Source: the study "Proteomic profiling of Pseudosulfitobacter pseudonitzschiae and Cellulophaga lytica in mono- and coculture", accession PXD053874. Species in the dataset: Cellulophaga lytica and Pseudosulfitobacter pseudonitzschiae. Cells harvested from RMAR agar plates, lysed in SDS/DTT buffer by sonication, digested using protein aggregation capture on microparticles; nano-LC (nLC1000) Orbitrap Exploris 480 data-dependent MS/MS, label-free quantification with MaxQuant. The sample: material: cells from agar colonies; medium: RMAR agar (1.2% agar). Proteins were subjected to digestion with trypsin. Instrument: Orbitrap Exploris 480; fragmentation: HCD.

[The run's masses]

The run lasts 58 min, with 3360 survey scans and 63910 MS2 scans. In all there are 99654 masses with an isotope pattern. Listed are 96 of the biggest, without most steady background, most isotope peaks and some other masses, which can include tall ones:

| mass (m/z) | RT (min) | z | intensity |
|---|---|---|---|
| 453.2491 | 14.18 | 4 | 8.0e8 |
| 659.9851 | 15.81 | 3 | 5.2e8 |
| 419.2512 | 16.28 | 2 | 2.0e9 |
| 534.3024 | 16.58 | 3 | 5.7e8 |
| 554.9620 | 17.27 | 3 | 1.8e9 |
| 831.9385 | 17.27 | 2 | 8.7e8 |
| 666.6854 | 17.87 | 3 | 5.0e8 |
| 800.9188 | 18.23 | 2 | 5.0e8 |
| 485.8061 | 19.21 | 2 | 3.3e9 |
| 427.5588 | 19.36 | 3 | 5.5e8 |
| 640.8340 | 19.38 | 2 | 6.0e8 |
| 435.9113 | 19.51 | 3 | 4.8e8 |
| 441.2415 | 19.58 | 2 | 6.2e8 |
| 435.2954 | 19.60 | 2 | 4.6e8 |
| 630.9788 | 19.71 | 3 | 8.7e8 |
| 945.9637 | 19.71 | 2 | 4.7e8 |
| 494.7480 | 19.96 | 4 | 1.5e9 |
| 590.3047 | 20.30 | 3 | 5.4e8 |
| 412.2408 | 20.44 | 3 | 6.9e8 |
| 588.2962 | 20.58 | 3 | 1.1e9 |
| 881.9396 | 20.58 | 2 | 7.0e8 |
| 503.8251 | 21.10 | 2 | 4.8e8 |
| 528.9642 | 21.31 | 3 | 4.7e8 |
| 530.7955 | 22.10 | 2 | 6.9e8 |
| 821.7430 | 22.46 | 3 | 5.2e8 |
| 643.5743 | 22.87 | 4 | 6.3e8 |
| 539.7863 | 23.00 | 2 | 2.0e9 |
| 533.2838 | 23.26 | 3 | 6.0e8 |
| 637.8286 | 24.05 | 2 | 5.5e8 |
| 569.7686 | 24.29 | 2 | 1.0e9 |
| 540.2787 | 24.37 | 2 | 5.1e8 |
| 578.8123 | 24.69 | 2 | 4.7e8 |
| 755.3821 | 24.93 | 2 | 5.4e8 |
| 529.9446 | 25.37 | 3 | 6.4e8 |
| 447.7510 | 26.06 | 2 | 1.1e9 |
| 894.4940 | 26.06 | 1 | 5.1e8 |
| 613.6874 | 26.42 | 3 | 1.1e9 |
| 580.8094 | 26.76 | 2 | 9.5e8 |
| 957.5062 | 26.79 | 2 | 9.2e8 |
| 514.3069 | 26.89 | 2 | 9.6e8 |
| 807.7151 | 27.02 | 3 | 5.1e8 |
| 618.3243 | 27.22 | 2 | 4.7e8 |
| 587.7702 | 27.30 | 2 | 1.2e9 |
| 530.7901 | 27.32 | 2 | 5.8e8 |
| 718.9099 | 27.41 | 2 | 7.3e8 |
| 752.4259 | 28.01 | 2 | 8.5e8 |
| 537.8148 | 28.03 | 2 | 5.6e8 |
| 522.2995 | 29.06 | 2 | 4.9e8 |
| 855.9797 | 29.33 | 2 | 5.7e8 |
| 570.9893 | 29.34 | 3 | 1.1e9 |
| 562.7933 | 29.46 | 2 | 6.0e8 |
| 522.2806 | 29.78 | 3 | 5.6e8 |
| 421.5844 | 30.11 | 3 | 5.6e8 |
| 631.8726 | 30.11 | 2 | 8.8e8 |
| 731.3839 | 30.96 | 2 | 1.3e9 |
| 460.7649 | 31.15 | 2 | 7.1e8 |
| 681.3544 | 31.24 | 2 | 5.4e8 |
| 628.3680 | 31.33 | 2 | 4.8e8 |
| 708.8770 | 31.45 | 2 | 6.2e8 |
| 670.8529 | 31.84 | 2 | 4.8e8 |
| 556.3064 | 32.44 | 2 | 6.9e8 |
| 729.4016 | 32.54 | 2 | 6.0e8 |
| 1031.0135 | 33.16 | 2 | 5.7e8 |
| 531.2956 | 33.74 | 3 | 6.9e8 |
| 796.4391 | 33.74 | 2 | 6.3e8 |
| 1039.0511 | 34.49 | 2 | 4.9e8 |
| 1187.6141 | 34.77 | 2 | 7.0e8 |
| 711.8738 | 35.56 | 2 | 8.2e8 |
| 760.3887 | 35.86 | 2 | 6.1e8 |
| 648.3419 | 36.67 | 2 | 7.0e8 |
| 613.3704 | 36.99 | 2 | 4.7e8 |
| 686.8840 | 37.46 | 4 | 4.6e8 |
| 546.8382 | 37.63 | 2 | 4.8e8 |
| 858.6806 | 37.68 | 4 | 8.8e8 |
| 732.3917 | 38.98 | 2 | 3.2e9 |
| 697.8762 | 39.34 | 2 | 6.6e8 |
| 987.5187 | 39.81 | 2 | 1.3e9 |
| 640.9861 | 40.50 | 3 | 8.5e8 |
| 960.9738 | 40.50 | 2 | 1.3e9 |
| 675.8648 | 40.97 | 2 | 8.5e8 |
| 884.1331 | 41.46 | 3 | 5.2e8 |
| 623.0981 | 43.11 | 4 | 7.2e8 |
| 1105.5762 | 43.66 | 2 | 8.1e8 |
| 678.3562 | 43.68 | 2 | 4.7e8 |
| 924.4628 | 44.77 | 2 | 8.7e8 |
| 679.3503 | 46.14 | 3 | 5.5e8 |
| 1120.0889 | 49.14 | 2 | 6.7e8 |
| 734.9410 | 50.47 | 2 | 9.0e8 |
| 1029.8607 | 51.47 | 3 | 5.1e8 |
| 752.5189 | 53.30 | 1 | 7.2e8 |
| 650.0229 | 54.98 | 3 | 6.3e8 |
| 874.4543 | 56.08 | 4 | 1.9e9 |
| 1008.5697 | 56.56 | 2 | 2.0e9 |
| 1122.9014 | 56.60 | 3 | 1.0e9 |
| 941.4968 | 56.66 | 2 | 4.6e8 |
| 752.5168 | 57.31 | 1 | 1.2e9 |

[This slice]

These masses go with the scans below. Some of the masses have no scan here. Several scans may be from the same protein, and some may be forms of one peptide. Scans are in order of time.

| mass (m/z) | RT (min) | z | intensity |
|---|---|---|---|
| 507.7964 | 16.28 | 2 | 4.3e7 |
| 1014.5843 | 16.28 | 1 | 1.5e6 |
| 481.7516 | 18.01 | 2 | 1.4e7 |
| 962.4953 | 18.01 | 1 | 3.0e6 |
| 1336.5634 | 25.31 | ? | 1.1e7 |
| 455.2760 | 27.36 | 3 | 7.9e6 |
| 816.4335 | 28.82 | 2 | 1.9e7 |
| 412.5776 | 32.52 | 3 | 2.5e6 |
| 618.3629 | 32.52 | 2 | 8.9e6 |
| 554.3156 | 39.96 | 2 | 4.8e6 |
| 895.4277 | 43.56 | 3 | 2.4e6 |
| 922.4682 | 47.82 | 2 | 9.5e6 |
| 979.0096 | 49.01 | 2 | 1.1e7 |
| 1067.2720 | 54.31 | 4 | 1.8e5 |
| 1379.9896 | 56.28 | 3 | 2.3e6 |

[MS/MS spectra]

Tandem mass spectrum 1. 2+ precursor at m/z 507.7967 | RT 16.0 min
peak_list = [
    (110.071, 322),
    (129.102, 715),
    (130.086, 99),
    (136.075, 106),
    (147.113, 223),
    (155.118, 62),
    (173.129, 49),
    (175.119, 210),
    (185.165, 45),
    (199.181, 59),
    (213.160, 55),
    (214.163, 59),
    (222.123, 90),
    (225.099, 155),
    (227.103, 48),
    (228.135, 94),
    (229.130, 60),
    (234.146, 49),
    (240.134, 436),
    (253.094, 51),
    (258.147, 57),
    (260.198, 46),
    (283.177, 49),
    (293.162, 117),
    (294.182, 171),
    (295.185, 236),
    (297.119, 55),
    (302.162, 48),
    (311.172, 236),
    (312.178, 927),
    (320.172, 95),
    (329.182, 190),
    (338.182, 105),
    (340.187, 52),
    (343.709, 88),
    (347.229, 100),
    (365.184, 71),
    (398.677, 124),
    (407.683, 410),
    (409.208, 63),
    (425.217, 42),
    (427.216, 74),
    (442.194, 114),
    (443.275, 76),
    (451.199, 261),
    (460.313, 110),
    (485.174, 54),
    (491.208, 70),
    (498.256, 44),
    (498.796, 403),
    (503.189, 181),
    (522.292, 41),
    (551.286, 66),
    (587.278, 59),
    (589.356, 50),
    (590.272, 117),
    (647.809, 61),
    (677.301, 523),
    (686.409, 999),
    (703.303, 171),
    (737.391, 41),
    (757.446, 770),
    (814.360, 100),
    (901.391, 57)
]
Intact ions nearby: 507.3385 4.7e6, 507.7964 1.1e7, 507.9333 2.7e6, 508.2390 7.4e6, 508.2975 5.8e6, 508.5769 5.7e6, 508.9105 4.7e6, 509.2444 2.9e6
Match: EKAPELSIK
How sure: almost certain, 99%
Source protein: Alkyl hydroperoxide reductase/ Thiol specific antioxidant/ Mal allergen (Celly_2836, F0RBK3)
Fragment assignments: {"147.113": "y1+", "260.198": "y2+", "347.229": "y3+", "460.313": "y4+", "589.356": "y5+", "295.185": "y5++", "686.409": "y6+", "343.709": "y6++", "757.446": "y7+", "443.275": "y8++", "258.147": "b2+", "329.182": "b3+", "129.102": "y1-H2O+", "130.086": "y1-NH3+", "240.134": "b2-H2O+", "311.172": "b3-H2O+", "409.208": "b4-NH3+", "340.187": "int. PEL", "427.216": "int. PELS"}

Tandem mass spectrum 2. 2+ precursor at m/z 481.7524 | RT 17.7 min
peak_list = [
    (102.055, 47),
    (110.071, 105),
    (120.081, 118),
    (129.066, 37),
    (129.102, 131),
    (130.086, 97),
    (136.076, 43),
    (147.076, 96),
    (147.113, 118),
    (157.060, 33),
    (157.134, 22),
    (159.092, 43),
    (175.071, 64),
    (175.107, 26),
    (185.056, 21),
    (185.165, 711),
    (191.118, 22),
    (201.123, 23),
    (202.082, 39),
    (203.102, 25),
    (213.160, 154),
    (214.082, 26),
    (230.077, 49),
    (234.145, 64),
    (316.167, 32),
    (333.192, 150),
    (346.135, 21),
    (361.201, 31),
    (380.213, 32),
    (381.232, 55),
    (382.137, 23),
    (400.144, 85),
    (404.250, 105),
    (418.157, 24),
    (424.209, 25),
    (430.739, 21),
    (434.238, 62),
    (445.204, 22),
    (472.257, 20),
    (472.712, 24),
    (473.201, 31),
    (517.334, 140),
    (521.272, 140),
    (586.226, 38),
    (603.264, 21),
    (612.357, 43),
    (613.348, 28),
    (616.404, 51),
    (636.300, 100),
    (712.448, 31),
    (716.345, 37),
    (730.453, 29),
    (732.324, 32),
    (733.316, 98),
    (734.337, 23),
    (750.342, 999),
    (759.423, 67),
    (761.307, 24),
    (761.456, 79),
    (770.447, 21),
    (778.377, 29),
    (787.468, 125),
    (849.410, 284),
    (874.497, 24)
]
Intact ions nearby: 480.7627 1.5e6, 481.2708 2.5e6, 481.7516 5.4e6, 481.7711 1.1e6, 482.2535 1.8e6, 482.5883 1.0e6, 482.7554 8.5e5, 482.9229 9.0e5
Match: LVNDSTWK
How sure: almost certain, 99%
Source protein: Alkyl hydroperoxide reductase/ Thiol specific antioxidant/ Mal allergen (Celly_2836, F0RBK3)
Fragment assignments: {"147.113": "y1+", "333.192": "y2+", "434.238": "y3+", "521.272": "y4+", "636.300": "y5+", "750.342": "y6+", "849.410": "y7+", "213.160": "b2+", "129.102": "y1-H2O+", "130.086": "y1-NH3+", "316.167": "y2-NH3+", "732.324": "y6-H2O+", "733.316": "y6-NH3+", "185.165": "a2+", "202.082": "int. ND-CO", "230.077": "int. ND", "418.157": "int. NDST", "159.092": "Imm-W"}

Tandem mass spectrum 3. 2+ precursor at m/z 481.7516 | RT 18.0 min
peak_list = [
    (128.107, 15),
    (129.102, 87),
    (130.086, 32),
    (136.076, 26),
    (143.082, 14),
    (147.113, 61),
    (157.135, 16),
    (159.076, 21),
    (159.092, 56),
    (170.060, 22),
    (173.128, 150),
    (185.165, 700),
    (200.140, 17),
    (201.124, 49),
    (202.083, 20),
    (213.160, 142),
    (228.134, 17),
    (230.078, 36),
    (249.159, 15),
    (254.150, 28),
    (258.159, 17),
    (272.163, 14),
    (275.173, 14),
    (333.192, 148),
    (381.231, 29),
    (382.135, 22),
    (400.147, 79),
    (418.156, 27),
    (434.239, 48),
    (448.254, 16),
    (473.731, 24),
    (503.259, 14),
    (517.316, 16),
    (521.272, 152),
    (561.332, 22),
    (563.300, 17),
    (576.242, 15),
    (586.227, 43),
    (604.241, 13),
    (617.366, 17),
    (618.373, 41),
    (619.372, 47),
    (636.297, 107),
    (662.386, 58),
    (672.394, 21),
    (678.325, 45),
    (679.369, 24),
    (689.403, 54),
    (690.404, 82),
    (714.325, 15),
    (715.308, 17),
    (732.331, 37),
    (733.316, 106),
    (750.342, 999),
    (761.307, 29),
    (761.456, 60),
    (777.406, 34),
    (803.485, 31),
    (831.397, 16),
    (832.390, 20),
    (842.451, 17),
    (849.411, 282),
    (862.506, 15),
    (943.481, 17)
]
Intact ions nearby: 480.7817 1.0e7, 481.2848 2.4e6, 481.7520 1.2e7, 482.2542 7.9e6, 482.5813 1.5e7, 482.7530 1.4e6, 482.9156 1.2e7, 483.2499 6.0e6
Same precursor as scan 2 and at about the same time. Shared peaks include that scan's b2+, y1+, y2+, y3+, y4+, y5+, y6+ and y7+.
Match: LVNDSTWK
How sure: almost certain, 99%
Source protein: Alkyl hydroperoxide reductase/ Thiol specific antioxidant/ Mal allergen (Celly_2836, F0RBK3)
Fragment assignments: {"147.113": "y1+", "333.192": "y2+", "434.239": "y3+", "521.272": "y4+", "636.297": "y5+", "750.342": "y6+", "849.411": "y7+", "213.160": "b2+", "129.102": "y1-H2O+", "130.086": "y1-NH3+", "503.259": "y4-H2O+", "732.331": "y6-H2O+", "733.316": "y6-NH3+", "831.397": "y7-H2O+", "832.390": "y7-NH3+", "185.165": "a2+", "202.083": "int. ND-CO", "230.078": "int. ND", "418.156": "int. NDST", "159.092": "Imm-W"}

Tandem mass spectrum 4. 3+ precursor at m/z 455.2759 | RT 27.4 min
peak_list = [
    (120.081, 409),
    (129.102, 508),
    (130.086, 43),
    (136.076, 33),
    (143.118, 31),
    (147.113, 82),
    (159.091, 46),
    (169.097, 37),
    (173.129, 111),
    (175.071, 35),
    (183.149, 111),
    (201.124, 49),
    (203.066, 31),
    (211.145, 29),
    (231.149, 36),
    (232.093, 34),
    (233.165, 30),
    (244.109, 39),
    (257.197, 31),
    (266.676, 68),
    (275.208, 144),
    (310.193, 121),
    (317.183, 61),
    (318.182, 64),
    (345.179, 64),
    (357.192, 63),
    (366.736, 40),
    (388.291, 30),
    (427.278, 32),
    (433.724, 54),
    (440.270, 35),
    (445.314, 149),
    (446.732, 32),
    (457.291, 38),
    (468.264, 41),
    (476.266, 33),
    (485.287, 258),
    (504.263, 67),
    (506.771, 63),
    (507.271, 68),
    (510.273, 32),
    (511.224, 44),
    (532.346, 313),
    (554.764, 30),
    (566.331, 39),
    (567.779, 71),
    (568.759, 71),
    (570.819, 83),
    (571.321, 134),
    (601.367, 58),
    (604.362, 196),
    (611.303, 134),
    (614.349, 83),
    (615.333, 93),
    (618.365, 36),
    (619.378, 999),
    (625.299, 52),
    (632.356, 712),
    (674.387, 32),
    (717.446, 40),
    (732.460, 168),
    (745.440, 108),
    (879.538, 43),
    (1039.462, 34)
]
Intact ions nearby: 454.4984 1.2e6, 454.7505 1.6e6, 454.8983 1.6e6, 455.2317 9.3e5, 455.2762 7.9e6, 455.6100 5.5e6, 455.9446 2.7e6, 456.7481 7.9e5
Match: KWGLFISSGIKK
How sure: almost certain, 99%
Source protein: Alkyl hydroperoxide reductase/ Thiol specific antioxidant/ Mal allergen (Celly_2836, F0RBK3)
Fragment assignments: {"147.113": "y1+", "275.208": "y2+", "388.291": "y3+", "445.314": "y4+", "532.346": "y5+", "266.676": "y5++", "619.378": "y6+", "310.193": "y6++", "732.460": "y7+", "366.736": "y7++", "879.538": "y8+", "440.270": "y8++", "618.365": "y11++", "485.287": "b4+", "632.356": "b5+", "745.440": "b6+", "129.102": "y1-H2O+", "130.086": "y1-NH3+", "257.197": "y2-H2O+", "601.367": "y6-H2O+", "468.264": "b4-NH3+", "614.349": "b5-H2O+", "615.333": "b5-NH3+", "457.291": "a4+", "604.362": "a5+", "717.446": "a6+", "173.129": "int. IS-CO", "175.071": "int. SS", "201.124": "int. IS", "232.093": "int. SSG", "244.109": "int. WG", "318.182": "int. GLF", "345.179": "int. ISSG", "357.192": "int. WGL", "504.263": "int. WGLF", "120.081": "Imm-F", "159.091": "Imm-W"}

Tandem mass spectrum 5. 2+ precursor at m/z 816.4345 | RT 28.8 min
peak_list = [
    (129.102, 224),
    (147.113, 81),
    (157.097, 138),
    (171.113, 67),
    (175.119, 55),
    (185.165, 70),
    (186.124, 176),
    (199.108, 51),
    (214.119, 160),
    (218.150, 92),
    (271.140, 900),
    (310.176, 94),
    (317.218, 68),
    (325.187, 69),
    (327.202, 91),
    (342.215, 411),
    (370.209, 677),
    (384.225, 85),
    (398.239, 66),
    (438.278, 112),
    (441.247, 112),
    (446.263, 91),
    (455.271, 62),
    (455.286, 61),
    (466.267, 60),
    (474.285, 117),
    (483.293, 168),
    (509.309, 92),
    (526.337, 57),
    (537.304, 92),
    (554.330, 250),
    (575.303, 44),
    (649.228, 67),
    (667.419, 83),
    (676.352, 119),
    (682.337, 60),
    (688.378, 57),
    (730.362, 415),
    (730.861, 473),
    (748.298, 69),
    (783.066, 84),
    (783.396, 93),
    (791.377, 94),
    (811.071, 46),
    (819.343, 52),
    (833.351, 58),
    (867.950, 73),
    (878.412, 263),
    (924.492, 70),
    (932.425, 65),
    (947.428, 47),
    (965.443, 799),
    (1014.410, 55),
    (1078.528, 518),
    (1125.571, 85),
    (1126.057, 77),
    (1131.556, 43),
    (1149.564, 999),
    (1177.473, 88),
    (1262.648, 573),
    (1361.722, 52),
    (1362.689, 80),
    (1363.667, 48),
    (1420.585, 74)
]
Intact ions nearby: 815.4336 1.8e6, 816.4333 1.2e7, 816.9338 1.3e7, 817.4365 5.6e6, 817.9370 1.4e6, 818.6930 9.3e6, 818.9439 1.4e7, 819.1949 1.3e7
Match: GVNVIAISSDTEEVAK
How sure: highly likely, 90%
Source protein: Alkyl hydroperoxide reductase/ Thiol specific antioxidant/ Mal allergen (Celly_2836, F0RBK3)
Fragment assignments: {"147.113": "y1+", "218.150": "y2+", "317.218": "y3+", "446.263": "y4+", "575.303": "y5+", "676.352": "y6+", "791.377": "y7+", "878.412": "y8+", "965.443": "y9+", "1078.528": "y10+", "1149.564": "y11+", "1262.648": "y12+", "1361.722": "y13+", "157.097": "b2+", "271.140": "b3+", "370.209": "b4+", "483.293": "b5+", "554.330": "b6+", "667.419": "b7+", "947.428": "y9-H2O+", "1131.556": "y11-H2O+", "466.267": "b5-NH3+", "537.304": "b6-NH3+", "129.102": "a2+", "342.215": "a4+", "526.337": "a6+", "171.113": "int. VA", "186.124": "int. VN-CO", "214.119": "int. VN", "327.202": "int. NVI", "398.239": "int. NVIA"}

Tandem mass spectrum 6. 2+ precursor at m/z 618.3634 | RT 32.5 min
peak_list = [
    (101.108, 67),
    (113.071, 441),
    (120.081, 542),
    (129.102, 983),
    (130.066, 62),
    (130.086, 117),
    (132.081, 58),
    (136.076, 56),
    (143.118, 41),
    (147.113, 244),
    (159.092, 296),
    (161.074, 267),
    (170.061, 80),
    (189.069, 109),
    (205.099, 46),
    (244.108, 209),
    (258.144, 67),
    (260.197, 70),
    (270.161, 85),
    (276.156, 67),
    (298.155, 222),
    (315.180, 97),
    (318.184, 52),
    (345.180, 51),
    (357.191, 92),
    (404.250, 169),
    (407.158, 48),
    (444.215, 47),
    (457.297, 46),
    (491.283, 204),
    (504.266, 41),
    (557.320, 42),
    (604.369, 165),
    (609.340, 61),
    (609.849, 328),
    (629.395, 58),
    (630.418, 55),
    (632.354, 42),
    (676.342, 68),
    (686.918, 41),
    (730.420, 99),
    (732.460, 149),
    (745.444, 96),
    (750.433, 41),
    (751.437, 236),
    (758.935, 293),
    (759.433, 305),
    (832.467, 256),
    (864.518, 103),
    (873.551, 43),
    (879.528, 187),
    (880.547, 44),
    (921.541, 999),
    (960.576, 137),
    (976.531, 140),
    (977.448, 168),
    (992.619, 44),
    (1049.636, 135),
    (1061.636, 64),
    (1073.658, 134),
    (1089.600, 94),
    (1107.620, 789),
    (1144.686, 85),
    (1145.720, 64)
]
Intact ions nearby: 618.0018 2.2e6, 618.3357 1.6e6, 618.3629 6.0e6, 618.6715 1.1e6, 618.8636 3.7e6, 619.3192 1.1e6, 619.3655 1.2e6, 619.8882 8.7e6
Relative to scan 4, the neutral mass is about 128.09 Da lighter. Shared peaks include that scan's b5+, b6+ and y1+. Moved by the same mass: that scan's y3+ to 260.197 (y2+ here), y5+ to 404.250 (y4+ here), y6+ to 491.283 (y5+ here), y7+ to 604.369 (y6+ here), y8+ to 751.437 (y7+ here).
Match: KWGLFISSGIK
How sure: almost certain, 99%
Source protein: Alkyl hydroperoxide reductase/ Thiol specific antioxidant/ Mal allergen (Celly_2836, F0RBK3)
Fragment assignments: {"147.113": "y1+", "260.197": "y2+", "404.250": "y4+", "491.283": "y5+", "604.369": "y6+", "751.437": "y7+", "864.518": "y8+", "921.541": "y9+", "1107.620": "y10+", "315.180": "b2+", "632.354": "b5+", "745.444": "b6+", "832.467": "b7+", "976.531": "b9+", "1089.600": "b10+", "129.102": "y1-H2O+", "130.086": "y1-NH3+", "298.155": "b2-NH3+", "101.108": "a1+", "609.849": "precursor-NH3++", "244.108": "int. WG", "258.144": "int. SGI", "318.184": "int. GLF", "345.180": "int. ISSG", "357.191": "int. WGL", "120.081": "Imm-F", "159.092": "Imm-W"}

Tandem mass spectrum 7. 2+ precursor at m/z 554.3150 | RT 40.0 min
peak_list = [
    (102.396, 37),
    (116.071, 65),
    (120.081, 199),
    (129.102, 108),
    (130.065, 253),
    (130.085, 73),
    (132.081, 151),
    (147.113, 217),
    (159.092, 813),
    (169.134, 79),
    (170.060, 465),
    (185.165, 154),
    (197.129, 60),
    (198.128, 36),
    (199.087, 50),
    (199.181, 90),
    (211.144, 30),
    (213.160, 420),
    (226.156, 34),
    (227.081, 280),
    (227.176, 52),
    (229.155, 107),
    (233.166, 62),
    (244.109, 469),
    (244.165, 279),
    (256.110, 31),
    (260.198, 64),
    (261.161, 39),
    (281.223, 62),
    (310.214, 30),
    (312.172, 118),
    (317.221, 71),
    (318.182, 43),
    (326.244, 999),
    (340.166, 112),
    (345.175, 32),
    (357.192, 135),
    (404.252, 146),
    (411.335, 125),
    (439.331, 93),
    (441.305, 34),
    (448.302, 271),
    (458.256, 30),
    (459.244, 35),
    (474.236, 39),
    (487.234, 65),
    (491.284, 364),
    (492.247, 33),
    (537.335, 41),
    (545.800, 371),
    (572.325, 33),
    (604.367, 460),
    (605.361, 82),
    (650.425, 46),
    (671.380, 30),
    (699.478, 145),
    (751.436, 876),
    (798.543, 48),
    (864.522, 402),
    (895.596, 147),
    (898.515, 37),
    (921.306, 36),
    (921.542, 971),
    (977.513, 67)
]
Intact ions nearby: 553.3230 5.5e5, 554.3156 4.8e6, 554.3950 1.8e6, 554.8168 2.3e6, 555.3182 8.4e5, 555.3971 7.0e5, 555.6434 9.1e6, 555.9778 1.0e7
Compared with scan 6, this peptide measures about 128.10 Da lighter. The peaks in common include that scan's y1+, y2+, y4+, y5+, y6+, y7+, y8+ and y9+.
Match: WGLFISSGIK
How sure: almost certain, 99%
Source protein: Alkyl hydroperoxide reductase/ Thiol specific antioxidant/ Mal allergen (Celly_2836, F0RBK3)
Fragment assignments: {"147.113": "y1+", "260.198": "y2+", "317.221": "y3+", "404.252": "y4+", "491.284": "y5+", "604.367": "y6+", "751.436": "y7+", "864.522": "y8+", "921.542": "y9+", "244.109": "b2+", "357.192": "b3+", "129.102": "y1-H2O+", "130.085": "y1-NH3+", "545.800": "precursor-NH3++", "233.166": "int. LF-CO", "261.161": "int. LF", "318.182": "int. GLF", "345.175": "int. ISSG", "120.081": "Imm-F", "159.092": "Imm-W"}

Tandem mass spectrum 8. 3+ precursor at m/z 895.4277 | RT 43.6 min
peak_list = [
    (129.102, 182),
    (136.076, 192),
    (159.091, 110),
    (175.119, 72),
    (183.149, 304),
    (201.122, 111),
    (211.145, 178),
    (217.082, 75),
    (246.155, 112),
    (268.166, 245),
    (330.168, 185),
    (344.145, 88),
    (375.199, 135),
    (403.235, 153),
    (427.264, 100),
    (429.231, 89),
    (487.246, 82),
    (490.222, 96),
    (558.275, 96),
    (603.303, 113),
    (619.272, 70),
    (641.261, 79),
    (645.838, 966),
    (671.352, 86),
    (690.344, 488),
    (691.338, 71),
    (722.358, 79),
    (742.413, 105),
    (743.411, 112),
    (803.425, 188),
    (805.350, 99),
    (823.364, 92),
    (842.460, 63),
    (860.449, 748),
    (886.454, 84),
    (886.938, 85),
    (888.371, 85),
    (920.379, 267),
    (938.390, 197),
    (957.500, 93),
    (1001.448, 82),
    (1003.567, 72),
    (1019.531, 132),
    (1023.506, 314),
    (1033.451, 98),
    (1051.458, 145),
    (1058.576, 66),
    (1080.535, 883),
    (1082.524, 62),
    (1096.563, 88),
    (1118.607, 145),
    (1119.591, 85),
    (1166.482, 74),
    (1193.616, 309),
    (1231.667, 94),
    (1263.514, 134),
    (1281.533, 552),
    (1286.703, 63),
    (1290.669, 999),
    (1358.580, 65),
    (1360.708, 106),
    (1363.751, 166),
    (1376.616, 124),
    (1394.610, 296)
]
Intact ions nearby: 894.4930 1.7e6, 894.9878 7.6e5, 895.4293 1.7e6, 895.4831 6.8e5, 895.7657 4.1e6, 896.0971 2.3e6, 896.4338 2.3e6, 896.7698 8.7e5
Match: ETYKDWDIDDIPLGYGLSIDEAR
How sure: almost certain, 99%
Source protein: Alkyl hydroperoxide reductase/ Thiol specific antioxidant/ Mal allergen (Celly_2836, F0RBK3)
Fragment assignments: {"175.119": "y1+", "246.155": "y2+", "375.199": "y3+", "490.222": "y4+", "603.303": "y5+", "690.344": "y6+", "803.425": "y7+", "860.449": "y8+", "1023.506": "y9+", "1080.535": "y10+", "1193.616": "y11+", "1290.669": "y12+", "645.838": "y12++", "823.364": "b6+", "938.390": "b7+", "1051.458": "b8+", "1166.482": "b9+", "1281.533": "b10+", "641.261": "b10++", "1394.610": "b11+", "619.272": "b5-H2O+", "805.350": "b6-H2O+", "920.379": "b7-H2O+", "1033.451": "b8-H2O+", "1263.514": "b10-H2O+", "1376.616": "b11-H2O+", "183.149": "int. IP-CO", "201.122": "int. LS", "211.145": "int. IP", "268.166": "int. PLG", "344.145": "int. DID", "136.076": "Imm-Y", "159.091": "Imm-W"}
Probably mixed in: SELVEIVDSLENKVSK/2 at m/z 894.98, with b2+ 217.082, b3+ 330.168, b4+ 429.231, b5+ 558.275, y9+ 1019.531, y10+ 1118.607

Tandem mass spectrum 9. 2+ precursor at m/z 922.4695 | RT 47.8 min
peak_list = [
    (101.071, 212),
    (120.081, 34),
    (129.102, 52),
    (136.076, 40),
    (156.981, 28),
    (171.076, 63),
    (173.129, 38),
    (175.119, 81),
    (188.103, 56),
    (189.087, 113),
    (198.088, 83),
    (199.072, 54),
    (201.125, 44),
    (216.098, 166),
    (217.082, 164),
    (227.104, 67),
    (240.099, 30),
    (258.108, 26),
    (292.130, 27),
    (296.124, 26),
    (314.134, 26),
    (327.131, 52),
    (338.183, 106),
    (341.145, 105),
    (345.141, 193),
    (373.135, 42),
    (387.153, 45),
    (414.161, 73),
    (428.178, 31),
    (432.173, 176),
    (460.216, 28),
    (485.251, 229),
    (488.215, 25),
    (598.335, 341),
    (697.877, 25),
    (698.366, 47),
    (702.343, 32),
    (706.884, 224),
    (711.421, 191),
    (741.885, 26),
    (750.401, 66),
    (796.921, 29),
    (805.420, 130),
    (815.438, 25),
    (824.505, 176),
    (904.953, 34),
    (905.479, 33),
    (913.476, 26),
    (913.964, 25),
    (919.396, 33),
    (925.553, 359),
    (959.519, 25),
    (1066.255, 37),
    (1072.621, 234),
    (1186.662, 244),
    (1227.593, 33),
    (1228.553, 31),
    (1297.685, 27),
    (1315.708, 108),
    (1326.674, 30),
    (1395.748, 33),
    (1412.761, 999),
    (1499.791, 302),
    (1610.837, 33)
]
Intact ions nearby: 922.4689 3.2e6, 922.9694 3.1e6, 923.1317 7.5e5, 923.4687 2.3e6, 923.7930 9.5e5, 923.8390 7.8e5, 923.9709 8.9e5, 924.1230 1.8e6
Match: SEQSPENFTLILFYR
How sure: almost certain, 99%
Source protein: Alkyl hydroperoxide reductase/ Thiol specific antioxidant/ Mal allergen (Celly_2836, F0RBK3)
Fragment assignments: {"175.119": "y1+", "338.183": "y2+", "485.251": "y3+", "598.335": "y4+", "711.421": "y5+", "824.505": "y6+", "925.553": "y7+", "1072.621": "y8+", "1186.662": "y9+", "1315.708": "y10+", "1412.761": "y11+", "706.884": "y11++", "1499.791": "y12+", "750.401": "y12++", "217.082": "b2+", "345.141": "b3+", "432.173": "b4+", "1297.685": "y10-H2O+", "697.877": "y11-H2O++", "698.366": "y11-NH3++", "741.885": "y12-NH3++", "1610.837": "y13-NH3+", "805.420": "y13-H2O++", "199.072": "b2-H2O+", "327.131": "b3-H2O+", "414.161": "b4-H2O+", "189.087": "a2+", "188.103": "int. QS-CO", "198.088": "int. QS-H2O", "216.098": "int. QS", "227.104": "int. PE", "240.099": "int. EQ-H2O", "258.108": "int. EQ", "296.124": "int. SPE-H2O", "314.134": "int. SPE", "341.145": "int. PEN", "428.178": "int. SPEN", "488.215": "int. PENF", "702.343": "int. PENFTL", "101.071": "Imm-Q", "120.081": "Imm-F", "136.076": "Imm-Y"}

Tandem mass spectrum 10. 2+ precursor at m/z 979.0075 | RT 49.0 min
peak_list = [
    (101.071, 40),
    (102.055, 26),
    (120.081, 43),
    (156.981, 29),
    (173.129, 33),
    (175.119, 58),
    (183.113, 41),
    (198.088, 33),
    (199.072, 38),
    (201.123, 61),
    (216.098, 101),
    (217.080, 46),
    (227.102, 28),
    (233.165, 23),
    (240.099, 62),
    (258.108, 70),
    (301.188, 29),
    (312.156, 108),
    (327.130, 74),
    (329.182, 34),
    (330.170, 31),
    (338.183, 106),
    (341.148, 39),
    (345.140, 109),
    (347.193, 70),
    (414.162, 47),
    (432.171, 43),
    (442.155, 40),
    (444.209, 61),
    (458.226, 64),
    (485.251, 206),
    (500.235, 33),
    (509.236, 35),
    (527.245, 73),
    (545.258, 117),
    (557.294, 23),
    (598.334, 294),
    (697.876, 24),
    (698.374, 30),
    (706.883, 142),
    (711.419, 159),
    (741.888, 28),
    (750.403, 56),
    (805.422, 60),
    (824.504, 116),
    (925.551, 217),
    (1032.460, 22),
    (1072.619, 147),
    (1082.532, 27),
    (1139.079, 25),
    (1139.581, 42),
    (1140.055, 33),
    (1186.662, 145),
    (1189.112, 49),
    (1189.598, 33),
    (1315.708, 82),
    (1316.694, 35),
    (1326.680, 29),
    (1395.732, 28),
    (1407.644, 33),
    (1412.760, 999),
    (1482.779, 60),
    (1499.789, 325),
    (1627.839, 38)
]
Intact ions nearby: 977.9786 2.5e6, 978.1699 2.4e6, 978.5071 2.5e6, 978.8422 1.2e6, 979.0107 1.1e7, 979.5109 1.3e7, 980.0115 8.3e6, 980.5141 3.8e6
Compared with scan 9, the neutral mass is about 113.08 Da heavier. Recurring here: that scan's y7+, y8+, y9+, y10+, y11+, y11++, y12+ and y12++. Shifted by that mass: scan 9's b3+ to 458.226 (b4+ here), b4+ to 545.258 (b5+ here).
Match: LSEQSPENFTLILFYR
How sure: almost certain, 99%
Source protein: Alkyl hydroperoxide reductase/ Thiol specific antioxidant/ Mal allergen (Celly_2836, F0RBK3)
Fragment assignments: {"175.119": "y1+", "338.183": "y2+", "485.251": "y3+", "598.334": "y4+", "711.419": "y5+", "824.504": "y6+", "925.551": "y7+", "1072.619": "y8+", "1186.662": "y9+", "1315.708": "y10+", "1412.760": "y11+", "706.883": "y11++", "1499.789": "y12+", "750.403": "y12++", "1627.839": "y13+", "201.123": "b2+", "458.226": "b4+", "545.258": "b5+", "1032.460": "b9+", "1395.732": "y11-NH3+", "697.876": "y11-H2O++", "698.374": "y11-NH3++", "741.888": "y12-NH3++", "805.422": "y13-H2O++", "183.113": "b2-H2O+", "312.156": "b3-H2O+", "527.245": "b5-H2O+", "173.129": "a2+", "199.072": "int. SE-H2O", "217.080": "int. SE", "227.102": "int. PE", "240.099": "int. EQ-H2O", "258.108": "int. EQ", "327.130": "int. SEQ-H2O", "341.148": "int. PEN", "345.140": "int. SEQ", "432.171": "int. SEQS", "101.071": "Imm-Q", "102.055": "Imm-E", "120.081": "Imm-F"}
Probably mixed in: SGAIDIVIVDSVAALTPKSEIEGEMGDSK/3 at m/z 977.84, with b3+ 216.098, b4+ 329.182, b5+ 444.209, b6+ 557.294

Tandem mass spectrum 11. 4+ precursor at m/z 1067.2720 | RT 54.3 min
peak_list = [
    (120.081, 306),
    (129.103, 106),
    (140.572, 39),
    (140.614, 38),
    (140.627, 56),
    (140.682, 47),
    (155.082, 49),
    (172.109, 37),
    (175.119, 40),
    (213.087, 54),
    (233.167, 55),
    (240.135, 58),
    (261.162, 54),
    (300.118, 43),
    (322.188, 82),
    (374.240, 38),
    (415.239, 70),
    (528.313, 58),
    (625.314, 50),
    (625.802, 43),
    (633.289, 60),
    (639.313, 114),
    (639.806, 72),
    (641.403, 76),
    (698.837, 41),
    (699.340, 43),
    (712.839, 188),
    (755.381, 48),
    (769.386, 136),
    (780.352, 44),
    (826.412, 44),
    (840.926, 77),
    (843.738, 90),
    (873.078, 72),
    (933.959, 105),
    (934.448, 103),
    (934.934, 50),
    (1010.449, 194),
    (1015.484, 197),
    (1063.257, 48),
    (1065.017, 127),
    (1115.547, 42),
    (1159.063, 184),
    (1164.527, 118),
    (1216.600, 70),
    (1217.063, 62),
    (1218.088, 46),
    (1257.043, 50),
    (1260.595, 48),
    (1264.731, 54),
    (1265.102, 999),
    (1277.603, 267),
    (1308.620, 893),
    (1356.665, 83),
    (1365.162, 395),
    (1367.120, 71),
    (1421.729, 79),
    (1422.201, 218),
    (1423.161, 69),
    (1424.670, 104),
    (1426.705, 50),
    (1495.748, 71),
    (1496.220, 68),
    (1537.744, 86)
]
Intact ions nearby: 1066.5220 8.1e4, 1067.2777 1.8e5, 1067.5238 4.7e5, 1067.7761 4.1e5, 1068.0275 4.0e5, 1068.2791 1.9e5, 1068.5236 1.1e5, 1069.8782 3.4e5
Match: KEPDYFTEPGLFLLSPDSTVYWESIQSMPFGRPEFR
How sure: highly likely, 90%
Source protein: Alkyl hydroperoxide reductase/ Thiol specific antioxidant/ Mal allergen (Celly_2836, F0RBK3)
Fragment assignments: {"175.119": "y1+", "322.188": "y2+", "840.926": "y14++", "933.959": "y15++", "1015.484": "y16++", "1065.017": "y17++", "1115.547": "y18++", "1159.063": "y19++", "1265.102": "y21++", "843.738": "y21+++", "1308.620": "y22++", "1365.162": "y23++", "633.289": "b5+", "780.352": "b6+", "1010.449": "b8+", "1164.527": "b10+", "1277.603": "b11+", "639.313": "b11++", "1424.670": "b12+", "712.839": "b12++", "1537.744": "b13+", "769.386": "b13++", "1356.665": "y23-NH3++", "240.135": "b2-H2O+", "1260.595": "b11-NH3+", "155.082": "int. PG", "213.087": "int. PD", "233.167": "int. LF-CO", "261.162": "int. LF", "300.118": "int. SPD", "415.239": "int. PGLF", "641.403": "int. PGLFLL", "120.081": "Imm-F"}

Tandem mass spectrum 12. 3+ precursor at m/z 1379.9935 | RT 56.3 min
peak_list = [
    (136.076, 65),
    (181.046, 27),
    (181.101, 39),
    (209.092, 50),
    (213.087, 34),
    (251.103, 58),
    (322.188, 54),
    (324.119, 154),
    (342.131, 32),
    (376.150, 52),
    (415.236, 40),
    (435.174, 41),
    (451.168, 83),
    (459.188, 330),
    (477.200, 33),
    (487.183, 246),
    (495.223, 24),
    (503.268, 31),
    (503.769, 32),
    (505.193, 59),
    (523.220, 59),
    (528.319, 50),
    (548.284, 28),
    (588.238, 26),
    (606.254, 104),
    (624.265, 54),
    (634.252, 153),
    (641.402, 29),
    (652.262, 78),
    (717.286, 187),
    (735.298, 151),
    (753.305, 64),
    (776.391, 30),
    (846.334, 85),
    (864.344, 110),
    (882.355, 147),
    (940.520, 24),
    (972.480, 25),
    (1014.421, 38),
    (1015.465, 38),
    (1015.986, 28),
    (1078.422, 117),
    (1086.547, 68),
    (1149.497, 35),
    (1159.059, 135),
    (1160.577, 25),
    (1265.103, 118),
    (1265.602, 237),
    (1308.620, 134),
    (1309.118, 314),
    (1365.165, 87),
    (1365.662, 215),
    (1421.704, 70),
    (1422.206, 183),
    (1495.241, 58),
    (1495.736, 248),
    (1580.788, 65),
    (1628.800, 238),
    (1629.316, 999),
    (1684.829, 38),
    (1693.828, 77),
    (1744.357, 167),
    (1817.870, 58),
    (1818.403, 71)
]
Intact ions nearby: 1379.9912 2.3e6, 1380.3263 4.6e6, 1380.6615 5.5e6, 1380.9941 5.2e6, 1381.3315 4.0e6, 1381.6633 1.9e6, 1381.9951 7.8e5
Relative to scan 11, this peptide measures about 128.10 Da lighter. Recurring here: scan 11's y2+, y19++, y21++, y22++ and y23++. Moved by the same mass: scan 11's b5+ to 505.193 (b4+ here), b6+ to 652.262 (b5+ here), b8+ to 882.355 (b7+ here), b11+ to 1149.497 (b10+ here).
Match: EPDYFTEPGLFLLSPDSTVYWESIQSMPFGRPEFR
How sure: highly likely, 90%
Source protein: Alkyl hydroperoxide reductase/ Thiol specific antioxidant/ Mal allergen (Celly_2836, F0RBK3)
Fragment assignments: {"322.188": "y2+", "548.284": "y4+", "503.268": "y8++", "776.391": "y13++", "1159.059": "y19++", "1265.103": "y21++", "1308.620": "y22++", "1365.165": "y23++", "1421.704": "y24++", "1495.241": "y25++", "1628.800": "y28++", "342.131": "b3+", "505.193": "b4+", "652.262": "b5+", "753.305": "b6+", "882.355": "b7+", "1149.497": "b10+", "1684.829": "y29-NH3++", "209.092": "b2-H2O+", "324.119": "b3-H2O+", "487.183": "b4-H2O+", "634.252": "b5-H2O+", "735.298": "b6-H2O+", "864.344": "b7-H2O+", "477.200": "a4+", "624.265": "a5+", "376.150": "int. PDY", "415.236": "int. PGLF", "523.220": "int. PDYF", "528.319": "int. PGLFL", "641.402": "int. PGLFLL", "136.076": "Imm-Y", "503.769": "y8++ M+1", "1265.602": "y21++ M+1", "1309.118": "y22++ M+1", "1365.662": "y23++ M+1", "1422.206": "y24++ M+1"}

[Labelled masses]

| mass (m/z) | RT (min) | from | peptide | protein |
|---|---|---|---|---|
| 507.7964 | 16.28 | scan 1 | EKAPELSIK | Alkyl hydroperoxide reductase/ Thiol specific antioxidant/ Mal allergen (F0RBK3) |
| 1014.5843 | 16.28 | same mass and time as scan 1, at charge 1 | EKAPELSIK | Alkyl hydroperoxide reductase/ Thiol specific antioxidant/ Mal allergen (F0RBK3) |
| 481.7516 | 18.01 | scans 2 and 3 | LVNDSTWK | Alkyl hydroperoxide reductase/ Thiol specific antioxidant/ Mal allergen (F0RBK3) |
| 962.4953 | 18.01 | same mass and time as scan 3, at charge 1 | LVNDSTWK | Alkyl hydroperoxide reductase/ Thiol specific antioxidant/ Mal allergen (F0RBK3) |
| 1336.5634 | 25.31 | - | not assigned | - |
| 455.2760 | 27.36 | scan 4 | KWGLFISSGIKK | Alkyl hydroperoxide reductase/ Thiol specific antioxidant/ Mal allergen (F0RBK3) |
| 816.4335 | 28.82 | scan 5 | GVNVIAISSDTEEVAK | Alkyl hydroperoxide reductase/ Thiol specific antioxidant/ Mal allergen (F0RBK3) |
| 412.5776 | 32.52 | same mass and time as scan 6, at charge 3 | KWGLFISSGIK | Alkyl hydroperoxide reductase/ Thiol specific antioxidant/ Mal allergen (F0RBK3) |
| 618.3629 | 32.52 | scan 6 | KWGLFISSGIK | Alkyl hydroperoxide reductase/ Thiol specific antioxidant/ Mal allergen (F0RBK3) |
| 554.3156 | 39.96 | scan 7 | WGLFISSGIK | Alkyl hydroperoxide reductase/ Thiol specific antioxidant/ Mal allergen (F0RBK3) |
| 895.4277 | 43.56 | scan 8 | ETYKDWDIDDIPLGYGLSIDEAR | Alkyl hydroperoxide reductase/ Thiol specific antioxidant/ Mal allergen (F0RBK3) |
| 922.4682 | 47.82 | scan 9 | SEQSPENFTLILFYR | Alkyl hydroperoxide reductase/ Thiol specific antioxidant/ Mal allergen (F0RBK3) |
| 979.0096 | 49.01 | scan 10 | LSEQSPENFTLILFYR | Alkyl hydroperoxide reductase/ Thiol specific antioxidant/ Mal allergen (F0RBK3) |
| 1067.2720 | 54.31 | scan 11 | KEPDYFTEPGLFLLSPDSTVYWESIQSMPFGRPEFR | Alkyl hydroperoxide reductase/ Thiol specific antioxidant/ Mal allergen (F0RBK3) |
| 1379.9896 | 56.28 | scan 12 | EPDYFTEPGLFLLSPDSTVYWESIQSMPFGRPEFR | Alkyl hydroperoxide reductase/ Thiol specific antioxidant/ Mal allergen (F0RBK3) |

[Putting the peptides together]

- Scans 1, 2, 3, 4, 5, 6, 7, 8, 9, 10, 11 and 12: 11 peptides of Alkyl hydroperoxide reductase/ Thiol specific antioxidant/ Mal allergen (Celly_2836, F0RBK3). These scans cover residues 6-38 and 63-148 of its 168 residues.